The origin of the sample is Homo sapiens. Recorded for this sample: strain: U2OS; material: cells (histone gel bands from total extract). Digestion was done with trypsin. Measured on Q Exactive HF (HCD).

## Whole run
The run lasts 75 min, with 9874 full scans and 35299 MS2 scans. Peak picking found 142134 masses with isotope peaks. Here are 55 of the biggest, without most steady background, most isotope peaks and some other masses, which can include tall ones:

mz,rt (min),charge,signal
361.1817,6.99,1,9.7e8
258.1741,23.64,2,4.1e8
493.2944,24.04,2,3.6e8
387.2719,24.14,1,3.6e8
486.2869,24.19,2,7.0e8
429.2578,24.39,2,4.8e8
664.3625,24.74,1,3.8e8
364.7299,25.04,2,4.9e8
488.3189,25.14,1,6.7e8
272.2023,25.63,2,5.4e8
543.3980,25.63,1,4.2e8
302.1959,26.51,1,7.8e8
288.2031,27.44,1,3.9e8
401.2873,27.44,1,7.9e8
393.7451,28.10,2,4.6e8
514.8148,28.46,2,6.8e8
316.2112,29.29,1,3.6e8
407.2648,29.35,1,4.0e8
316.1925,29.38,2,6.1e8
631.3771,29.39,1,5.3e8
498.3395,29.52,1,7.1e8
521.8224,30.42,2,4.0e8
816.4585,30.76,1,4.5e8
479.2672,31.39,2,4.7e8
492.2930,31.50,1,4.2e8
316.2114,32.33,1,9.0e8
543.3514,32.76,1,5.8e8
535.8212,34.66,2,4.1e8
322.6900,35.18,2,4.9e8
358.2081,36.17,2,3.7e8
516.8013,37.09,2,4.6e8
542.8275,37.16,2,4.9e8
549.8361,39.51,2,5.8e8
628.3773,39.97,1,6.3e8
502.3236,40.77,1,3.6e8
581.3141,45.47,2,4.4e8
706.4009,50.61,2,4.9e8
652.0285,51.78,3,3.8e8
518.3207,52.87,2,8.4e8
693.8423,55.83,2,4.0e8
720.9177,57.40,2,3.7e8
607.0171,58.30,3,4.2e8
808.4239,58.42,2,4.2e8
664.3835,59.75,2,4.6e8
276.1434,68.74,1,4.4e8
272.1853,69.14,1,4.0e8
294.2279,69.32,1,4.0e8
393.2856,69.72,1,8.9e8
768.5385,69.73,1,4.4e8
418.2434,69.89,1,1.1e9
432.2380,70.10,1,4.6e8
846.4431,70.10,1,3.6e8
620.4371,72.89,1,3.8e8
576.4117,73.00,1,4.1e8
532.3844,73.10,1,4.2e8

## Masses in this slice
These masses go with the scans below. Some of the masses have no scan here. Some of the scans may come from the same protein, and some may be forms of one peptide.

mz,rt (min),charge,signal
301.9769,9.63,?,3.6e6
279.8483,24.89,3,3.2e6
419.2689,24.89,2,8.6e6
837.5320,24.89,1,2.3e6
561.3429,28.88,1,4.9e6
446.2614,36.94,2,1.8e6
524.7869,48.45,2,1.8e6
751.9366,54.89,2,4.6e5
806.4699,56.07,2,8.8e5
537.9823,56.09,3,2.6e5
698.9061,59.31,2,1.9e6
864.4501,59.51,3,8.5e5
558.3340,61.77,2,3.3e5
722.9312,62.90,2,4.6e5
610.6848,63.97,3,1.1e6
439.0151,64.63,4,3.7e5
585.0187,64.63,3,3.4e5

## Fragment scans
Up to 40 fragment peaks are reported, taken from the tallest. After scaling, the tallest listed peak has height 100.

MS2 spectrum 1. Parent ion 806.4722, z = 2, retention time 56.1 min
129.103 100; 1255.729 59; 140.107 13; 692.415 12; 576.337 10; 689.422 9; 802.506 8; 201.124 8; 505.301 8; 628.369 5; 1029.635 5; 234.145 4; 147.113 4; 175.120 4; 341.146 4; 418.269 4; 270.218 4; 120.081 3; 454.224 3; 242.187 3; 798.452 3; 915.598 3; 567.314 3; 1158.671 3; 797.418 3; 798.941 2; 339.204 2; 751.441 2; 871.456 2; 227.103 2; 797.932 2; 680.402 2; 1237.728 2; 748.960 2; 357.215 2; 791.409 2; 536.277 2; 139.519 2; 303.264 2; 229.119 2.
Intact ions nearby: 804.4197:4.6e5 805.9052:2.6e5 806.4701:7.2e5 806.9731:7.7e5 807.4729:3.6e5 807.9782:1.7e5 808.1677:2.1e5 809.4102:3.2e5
Assignments:
| m/z | ion |
|---|---|
| 147.11 | y1 |
| 234.15 | y2 |
| 418.27 | y3 |
| 505.30 | y4 |
| 576.34 | y5 |
| 689.42 | y6 |
| 802.51 | y7 |
| 915.60 | y8 |
| 1029.64 | y9 |
| 1158.67 | y10 |
| 1255.73 | y11 |
| 628.37 | y11++ |
| 692.42 | y12++ |
| 748.96 | y13++ |
| 229.12 | b2 |
| 357.22 | b3 |
| 129.10 | y1-H2O |
| 1237.73 | y11-H2O |
| 339.20 | b3-H2O |
| 201.12 | a2 |
| 227.10 | internal-PE |
| 242.19 | internal-LK |
| 341.15 | internal-PEN |
| 567.31 | internal-PENLL |
| 680.40 | internal-PENLLL |
Call: DLKPENLLLASK(prop)SK
Probability: 90%
Other candidates: nothing close
Protein: Calcium/calmodulin-dependent protein kinase type II subunit delta (CAMK2D, Q13557)

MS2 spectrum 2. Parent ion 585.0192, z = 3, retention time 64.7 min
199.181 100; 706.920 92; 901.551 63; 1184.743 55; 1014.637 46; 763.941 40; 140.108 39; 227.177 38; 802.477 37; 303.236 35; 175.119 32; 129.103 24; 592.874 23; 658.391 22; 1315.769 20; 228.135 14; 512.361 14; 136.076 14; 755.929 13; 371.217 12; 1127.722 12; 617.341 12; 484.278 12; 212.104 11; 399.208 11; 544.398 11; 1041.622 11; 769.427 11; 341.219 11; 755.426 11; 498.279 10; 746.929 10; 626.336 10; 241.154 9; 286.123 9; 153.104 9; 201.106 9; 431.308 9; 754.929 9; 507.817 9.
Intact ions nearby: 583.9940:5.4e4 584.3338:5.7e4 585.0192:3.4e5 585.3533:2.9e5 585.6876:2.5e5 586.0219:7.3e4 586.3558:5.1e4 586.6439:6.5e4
Assignments:
| m/z | ion |
|---|---|
| 175.12 | y1 |
| 431.31 | y3 |
| 544.40 | y4 |
| 802.48 | y6 |
| 901.55 | y7 |
| 1014.64 | y8 |
| 507.82 | y8++ |
| 1127.72 | y9 |
| 1184.74 | y10 |
| 592.87 | y10++ |
| 1315.77 | y11 |
| 658.39 | y11++ |
| 706.92 | y12++ |
| 763.94 | y13++ |
| 227.18 | b2 |
| 341.22 | b3 |
| 626.34 | b6 |
| 754.93 | y13-H2O++ |
| 755.43 | y13-NH3++ |
| 199.18 | a2 |
| 212.10 | internal-NP |
| 228.14 | internal-IN |
| 286.12 | internal-PMG |
| 399.21 | internal-PMGL |
| 755.93 | y13-NH3++ 13C |
Call: IINPMGLLVEELKKR
Probability: 99%
Other candidates: nothing close
Protein: Large ribosomal subunit protein mL44 (MRPL44, Q9H9J2)

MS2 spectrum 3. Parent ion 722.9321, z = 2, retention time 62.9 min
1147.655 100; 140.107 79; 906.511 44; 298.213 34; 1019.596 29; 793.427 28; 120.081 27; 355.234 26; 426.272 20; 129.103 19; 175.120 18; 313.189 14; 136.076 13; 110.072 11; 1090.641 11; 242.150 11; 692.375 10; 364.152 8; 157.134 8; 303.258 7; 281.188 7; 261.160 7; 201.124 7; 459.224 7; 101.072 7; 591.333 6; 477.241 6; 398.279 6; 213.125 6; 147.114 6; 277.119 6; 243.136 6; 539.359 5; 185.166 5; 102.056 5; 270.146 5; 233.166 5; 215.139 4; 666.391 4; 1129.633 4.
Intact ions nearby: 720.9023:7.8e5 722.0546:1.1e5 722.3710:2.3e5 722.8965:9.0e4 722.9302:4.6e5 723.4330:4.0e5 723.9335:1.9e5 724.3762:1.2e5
Assignments:
| m/z | ion |
|---|---|
| 175.12 | y1 |
| 591.33 | y5 |
| 692.38 | y6 |
| 793.43 | y7 |
| 906.51 | y8 |
| 1019.60 | y9 |
| 1090.64 | y10 |
| 1147.66 | y11 |
| 666.39 | y12++ |
| 298.21 | b2 |
| 355.23 | b3 |
| 426.27 | b4 |
| 539.36 | b5 |
| 281.19 | b2-NH3 |
| 398.28 | a4 |
| 215.14 | internal-LT |
| 242.15 | internal-K(prop)G |
| 313.19 | internal-K(prop)GA |
Call: LK(prop)GAILTTMLATR
Probability: 90%
Other candidates: nothing close
Protein: Calcium/calmodulin-dependent protein kinase type II subunit delta (CAMK2D, Q13557) (or a close relative)

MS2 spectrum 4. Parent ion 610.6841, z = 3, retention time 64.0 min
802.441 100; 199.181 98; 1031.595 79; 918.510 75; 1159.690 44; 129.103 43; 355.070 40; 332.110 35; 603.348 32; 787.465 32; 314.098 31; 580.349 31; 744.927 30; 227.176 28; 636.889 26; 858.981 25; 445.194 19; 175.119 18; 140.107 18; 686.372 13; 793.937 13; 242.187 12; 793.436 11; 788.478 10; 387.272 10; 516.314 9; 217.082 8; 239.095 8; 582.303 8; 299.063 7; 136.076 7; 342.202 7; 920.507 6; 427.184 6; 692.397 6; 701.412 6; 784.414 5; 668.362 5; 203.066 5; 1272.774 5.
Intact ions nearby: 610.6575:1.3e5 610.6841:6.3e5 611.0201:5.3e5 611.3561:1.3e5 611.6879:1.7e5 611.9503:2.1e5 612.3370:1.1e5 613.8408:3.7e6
Assignments:
| m/z | ion |
|---|---|
| 175.12 | y1 |
| 387.27 | y3 |
| 516.31 | y4 |
| 603.35 | y5 |
| 787.47 | y6 |
| 918.51 | y7 |
| 1031.60 | y8 |
| 1159.69 | y9 |
| 580.35 | y9++ |
| 1272.77 | y10 |
| 636.89 | y10++ |
| 701.41 | y11++ |
| 744.93 | y12++ |
| 802.44 | y13++ |
| 858.98 | y14++ |
| 227.18 | b2 |
| 342.20 | b3 |
| 793.44 | y13-H2O++ |
| 199.18 | a2 |
| 203.07 | internal-DS |
| 217.08 | internal-SE |
| 242.19 | internal-IK |
| 314.10 | internal-DSE-H2O |
| 332.11 | internal-DSE |
| 445.19 | internal-LDSE |
| 793.94 | y13-H2O++ 13C |
Call: LLDSEIKIMK(prop)SEVLR
Probability: 90%
Other candidates: nothing close
Protein: 26S proteasome regulatory subunit 6A (PSMC3, P17980)

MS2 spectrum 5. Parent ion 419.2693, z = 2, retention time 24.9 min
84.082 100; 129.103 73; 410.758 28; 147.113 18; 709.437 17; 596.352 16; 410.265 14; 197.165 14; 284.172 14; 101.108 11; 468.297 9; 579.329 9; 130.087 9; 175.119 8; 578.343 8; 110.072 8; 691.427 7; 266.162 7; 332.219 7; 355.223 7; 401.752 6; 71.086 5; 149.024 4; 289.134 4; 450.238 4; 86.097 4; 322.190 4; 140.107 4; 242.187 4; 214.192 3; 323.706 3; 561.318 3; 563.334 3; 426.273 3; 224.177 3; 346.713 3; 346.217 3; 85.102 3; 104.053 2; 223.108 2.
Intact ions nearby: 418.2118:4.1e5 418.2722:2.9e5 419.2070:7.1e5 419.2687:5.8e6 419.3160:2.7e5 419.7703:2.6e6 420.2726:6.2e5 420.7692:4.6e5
Assignments:
| m/z | ion |
|---|---|
| 147.11 | y1 |
| 284.17 | y2 |
| 468.30 | y4 |
| 596.35 | y5 |
| 709.44 | y6 |
| 355.22 | y6++ |
| 242.19 | b2 |
| 691.43 | b6 |
| 346.22 | b6++ |
| 129.10 | y1-H2O |
| 130.09 | y1-NH3 |
| 266.16 | y2-H2O |
| 579.33 | y5-NH3 |
| 346.71 | y6-NH3++ |
| 224.18 | b2-H2O |
| 101.11 | a1 |
| 214.19 | a2 |
| 410.27 | precursor-H2O++ |
| 410.76 | precursor-NH3++ |
| 322.19 | internal-ALH |
| 426.27 | internal-LQAL |
| 84.08 | imm K-NH3 |
| 86.10 | imm L/I |
| 110.07 | imm H |
Call: KLQALHK
Probability: 99%
Other candidates: nothing close
Protein: Regulator of G-protein signaling 22 (RGS22, Q8NE09)

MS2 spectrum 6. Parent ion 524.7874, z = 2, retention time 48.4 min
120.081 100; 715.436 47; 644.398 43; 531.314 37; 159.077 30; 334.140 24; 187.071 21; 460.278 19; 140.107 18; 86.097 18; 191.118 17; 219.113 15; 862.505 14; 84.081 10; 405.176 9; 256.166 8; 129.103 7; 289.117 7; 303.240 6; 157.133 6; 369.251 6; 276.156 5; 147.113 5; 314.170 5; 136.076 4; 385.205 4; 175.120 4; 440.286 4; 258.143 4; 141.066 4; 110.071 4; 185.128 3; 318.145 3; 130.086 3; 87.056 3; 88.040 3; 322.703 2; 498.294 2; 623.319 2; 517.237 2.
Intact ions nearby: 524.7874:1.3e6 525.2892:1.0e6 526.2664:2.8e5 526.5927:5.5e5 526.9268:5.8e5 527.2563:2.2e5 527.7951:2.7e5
Assignments:
| m/z | ion |
|---|---|
| 147.11 | y1 |
| 276.16 | y2 |
| 460.28 | y3 |
| 531.31 | y4 |
| 644.40 | y5 |
| 322.70 | y5++ |
| 715.44 | y6 |
| 862.51 | y7 |
| 187.07 | b2 |
| 334.14 | b3 |
| 405.18 | b4 |
| 129.10 | y1-H2O |
| 130.09 | y1-NH3 |
| 258.14 | y2-H2O |
| 88.04 | a1 |
| 159.08 | a2 |
| 157.13 | internal-AL-CO |
| 185.13 | internal-AL |
| 191.12 | internal-AF-CO |
| 219.11 | internal-AF |
| 256.17 | internal-AK(prop) |
| 314.17 | internal-K(prop)E |
| 369.25 | internal-LAK(prop) |
| 440.29 | internal-ALAK(prop) |
| 498.29 | internal-LAK(prop)E |
| 84.08 | imm K-NH3 |
| 86.10 | imm L/I |
| 120.08 | imm F |
Call: DAFALAK(prop)EK
Probability: 90%
Other candidates: nothing close
Protein: 26S proteasome regulatory subunit 6A (PSMC3, P17980)

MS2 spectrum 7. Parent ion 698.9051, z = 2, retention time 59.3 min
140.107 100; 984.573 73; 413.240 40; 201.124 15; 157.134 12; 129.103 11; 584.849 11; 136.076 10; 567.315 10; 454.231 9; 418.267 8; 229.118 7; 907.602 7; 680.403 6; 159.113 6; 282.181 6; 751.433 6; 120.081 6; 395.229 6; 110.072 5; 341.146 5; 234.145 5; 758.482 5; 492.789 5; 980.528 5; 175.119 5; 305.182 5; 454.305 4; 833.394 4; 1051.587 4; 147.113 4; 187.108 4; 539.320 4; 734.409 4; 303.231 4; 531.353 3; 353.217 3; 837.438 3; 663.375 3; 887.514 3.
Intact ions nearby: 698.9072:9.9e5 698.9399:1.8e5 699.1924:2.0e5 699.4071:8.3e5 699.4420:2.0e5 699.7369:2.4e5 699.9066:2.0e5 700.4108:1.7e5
Relative to scan 1, this peptide measures about 215.13 Da lighter. Recurring here: that scan's b2, y1 and y2. Shifted by that mass, divided by the ion's charge: that scan's y12++ to 584.85 (y10++ here).
Assignments:
| m/z | ion |
|---|---|
| 147.11 | y1 |
| 234.15 | y2 |
| 305.18 | y3 |
| 418.27 | y4 |
| 531.35 | y5 |
| 758.48 | y7 |
| 887.51 | y8 |
| 984.57 | y9 |
| 492.79 | y9++ |
| 584.85 | y10++ |
| 229.12 | b2 |
| 413.24 | b3 |
| 129.10 | y1-H2O |
| 395.23 | b3-H2O |
| 201.12 | a2 |
| 282.18 | internal-K(prop)P |
| 341.15 | internal-PEN |
| 454.23 | internal-PENL |
| 454.31 | internal-NLLL |
| 567.32 | internal-PENLL |
| 680.40 | internal-PENLLL |
Call: DLK(prop)PENLLLASK
Probability: 90%
Other candidates: nothing close
Protein: Calcium/calmodulin-dependent protein kinase type II subunit delta (CAMK2D, Q13557) (or a close relative)

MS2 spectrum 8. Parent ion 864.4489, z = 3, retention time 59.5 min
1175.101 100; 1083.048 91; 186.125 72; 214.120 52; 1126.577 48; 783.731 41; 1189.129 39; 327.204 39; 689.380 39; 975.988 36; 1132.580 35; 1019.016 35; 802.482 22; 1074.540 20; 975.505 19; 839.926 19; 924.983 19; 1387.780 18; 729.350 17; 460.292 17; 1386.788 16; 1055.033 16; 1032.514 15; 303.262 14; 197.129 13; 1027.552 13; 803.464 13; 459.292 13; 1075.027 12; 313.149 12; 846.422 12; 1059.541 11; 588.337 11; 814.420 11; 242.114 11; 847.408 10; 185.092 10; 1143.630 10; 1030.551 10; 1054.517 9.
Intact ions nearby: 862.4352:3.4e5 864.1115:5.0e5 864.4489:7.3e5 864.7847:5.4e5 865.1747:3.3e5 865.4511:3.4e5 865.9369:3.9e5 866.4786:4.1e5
Assignments:
| m/z | ion |
|---|---|
| 459.29 | y3 |
| 588.34 | y4 |
| 689.38 | y5 |
| 802.48 | y6 |
| 1143.63 | y9 |
| 975.99 | y15++ |
| 1032.51 | y16++ |
| 1083.05 | y17++ |
| 1132.58 | y18++ |
| 1189.13 | y19++ |
| 214.12 | b2 |
| 327.20 | b3 |
| 803.46 | b7 |
| 1074.54 | y17-NH3++ |
| 186.13 | a2 |
Call: NVLVTLYERDEDNNLLTEK(prop)QK at M+1
Probability: 70%
Other candidates: NVLVTLYERDEDNNLLTEKQK(prop) at M+1 (5%)
Too few site-determining ions to place the modification firmly.
Protein: SPARC (SPARC, P09486), if the peptide is right

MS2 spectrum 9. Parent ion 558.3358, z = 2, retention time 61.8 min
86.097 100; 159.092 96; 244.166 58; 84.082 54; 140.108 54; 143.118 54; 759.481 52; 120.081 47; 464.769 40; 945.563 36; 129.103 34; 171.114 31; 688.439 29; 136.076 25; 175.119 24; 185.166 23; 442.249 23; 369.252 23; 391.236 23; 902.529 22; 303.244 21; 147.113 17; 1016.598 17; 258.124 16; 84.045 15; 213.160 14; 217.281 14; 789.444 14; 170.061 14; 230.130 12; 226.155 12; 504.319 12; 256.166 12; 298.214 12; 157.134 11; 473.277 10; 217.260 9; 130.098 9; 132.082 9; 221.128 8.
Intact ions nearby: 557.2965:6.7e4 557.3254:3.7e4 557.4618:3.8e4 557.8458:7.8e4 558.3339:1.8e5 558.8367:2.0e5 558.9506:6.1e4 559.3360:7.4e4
Assignments:
| m/z | ion |
|---|---|
| 147.11 | y1 |
| 244.17 | y2 |
| 391.24 | y3 |
| 504.32 | y4 |
| 688.44 | y5 |
| 759.48 | y6 |
| 945.56 | y7 |
| 473.28 | y7++ |
| 1016.60 | y8 |
| 171.11 | b2 |
| 129.10 | y1-H2O |
| 226.16 | y2-H2O |
| 464.77 | y7-NH3++ |
| 143.12 | a2 |
| 230.13 | internal-AW-CO |
| 256.17 | internal-AK(prop) |
| 258.12 | internal-AW |
| 298.21 | internal-K(prop)L |
| 369.25 | internal-AK(prop)L |
| 442.25 | internal-WAK(prop) |
| 84.08 | imm K-NH3 |
| 86.10 | imm L/I |
| 120.08 | imm F |
| 159.09 | imm W |
Call: VAWAK(prop)LFPK
Probability: 90%
Other candidates: nothing close
Protein: Mitogen-activated protein kinase 3 (MAPK3, P27361)

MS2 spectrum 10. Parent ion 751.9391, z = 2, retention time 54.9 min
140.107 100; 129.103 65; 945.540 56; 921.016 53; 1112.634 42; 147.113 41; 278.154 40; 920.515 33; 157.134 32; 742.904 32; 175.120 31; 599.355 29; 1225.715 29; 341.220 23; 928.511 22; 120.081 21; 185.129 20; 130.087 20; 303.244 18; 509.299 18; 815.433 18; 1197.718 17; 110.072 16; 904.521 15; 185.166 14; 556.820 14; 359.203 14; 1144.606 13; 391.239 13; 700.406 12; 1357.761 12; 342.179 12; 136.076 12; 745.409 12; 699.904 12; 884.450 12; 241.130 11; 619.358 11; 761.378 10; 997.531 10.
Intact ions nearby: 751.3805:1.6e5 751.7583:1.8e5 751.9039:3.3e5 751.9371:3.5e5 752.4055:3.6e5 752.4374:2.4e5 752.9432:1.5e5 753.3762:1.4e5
Assignments:
| m/z | ion |
|---|---|
| 147.11 | y1 |
| 278.15 | y2 |
| 391.24 | y3 |
| 904.52 | y7 |
| 599.36 | b5 |
| 815.43 | b7 |
| 928.51 | b8 |
| 1112.63 | b9 |
| 556.82 | b9++ |
| 1225.72 | b10 |
| 129.10 | y1-H2O |
| 130.09 | y1-NH3 |
| 241.13 | b2-NH3 |
| 1197.72 | a10 |
Call: TRLLDSEIK(prop)IMK
Probability: 90%
Other candidates: nothing close
Protein: 26S proteasome regulatory subunit 6A (PSMC3, P17980)

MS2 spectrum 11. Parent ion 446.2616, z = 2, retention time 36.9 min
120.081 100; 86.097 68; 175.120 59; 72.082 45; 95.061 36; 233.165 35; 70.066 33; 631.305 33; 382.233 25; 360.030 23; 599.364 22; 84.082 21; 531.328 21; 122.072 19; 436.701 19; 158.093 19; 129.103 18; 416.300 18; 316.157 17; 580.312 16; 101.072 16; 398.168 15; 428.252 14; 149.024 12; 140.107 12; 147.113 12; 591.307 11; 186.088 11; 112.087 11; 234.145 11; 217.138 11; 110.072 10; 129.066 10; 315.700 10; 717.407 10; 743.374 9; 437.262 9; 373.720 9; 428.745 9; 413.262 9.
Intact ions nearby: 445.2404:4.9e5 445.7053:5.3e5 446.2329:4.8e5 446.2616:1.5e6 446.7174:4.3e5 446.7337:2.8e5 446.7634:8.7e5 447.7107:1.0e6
Assignments:
| m/z | ion |
|---|---|
| 175.12 | y1 |
| 382.23 | y6++ |
| 129.07 | b2 |
| 717.41 | b7 |
| 158.09 | y1-NH3 |
| 413.26 | y3-NH3 |
| 599.36 | y5-NH3 |
| 373.72 | y6-NH3++ |
| 101.07 | a2 |
| 437.26 | precursor-H2O++ |
| 72.08 | imm V |
| 112.09 | imm R-NH3 |
| 120.08 | imm F |
Call: GAFSVVRR
Probability: 80%
Other candidates: nothing close
Protein: Calcium/calmodulin-dependent protein kinase type II subunit delta (CAMK2D, Q13557) (or a close relative), if the peptide is right

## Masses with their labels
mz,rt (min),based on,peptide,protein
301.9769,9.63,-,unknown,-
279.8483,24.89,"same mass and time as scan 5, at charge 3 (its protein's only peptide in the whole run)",KLQALHK,RGS22 (rests on one peptide)
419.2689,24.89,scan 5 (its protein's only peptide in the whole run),KLQALHK,RGS22 (rests on one peptide)
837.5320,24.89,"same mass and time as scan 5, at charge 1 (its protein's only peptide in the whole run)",KLQALHK,RGS22 (rests on one peptide)
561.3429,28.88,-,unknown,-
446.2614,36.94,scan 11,GAFSVVRR (uncertain),"CAMK2D (or a close relative), if the peptide is right"
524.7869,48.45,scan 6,DAFALAK(prop)EK,PSMC3
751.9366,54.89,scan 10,TRLLDSEIK(prop)IMK,PSMC3
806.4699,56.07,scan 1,DLKPENLLLASK(prop)SK,CAMK2D
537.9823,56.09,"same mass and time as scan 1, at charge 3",DLKPENLLLASK(prop)SK,CAMK2D
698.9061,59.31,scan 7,DLK(prop)PENLLLASK,CAMK2D (or a close relative)
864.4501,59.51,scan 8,NVLVTLYERDEDNNLLTEK(prop)QK at M+1 (uncertain),"SPARC, if the peptide is right"
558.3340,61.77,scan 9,VAWAK(prop)LFPK,MAPK3
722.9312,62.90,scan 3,LK(prop)GAILTTMLATR,CAMK2D (or a close relative)
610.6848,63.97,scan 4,LLDSEIKIMK(prop)SEVLR,PSMC3
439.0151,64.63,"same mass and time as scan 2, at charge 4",IINPMGLLVEELKKR,MRPL44
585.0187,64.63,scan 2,IINPMGLLVEELKKR,MRPL44

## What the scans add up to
- Scans 1, 3 and 7: 3 peptides of Calcium/calmodulin-dependent protein kinase type II subunit delta (CAMK2D, Q13557). These scans cover residues 136-149 and 300-312 of its 499 residues. 2 of the peptides could also come from a close relative. Scan 11 may belong here too.
- Scans 4, 6 and 10: 3 peptides of 26S proteasome regulatory subunit 6A (PSMC3, P17980). These scans cover residues 45-61 and 270-278 of its 439 residues.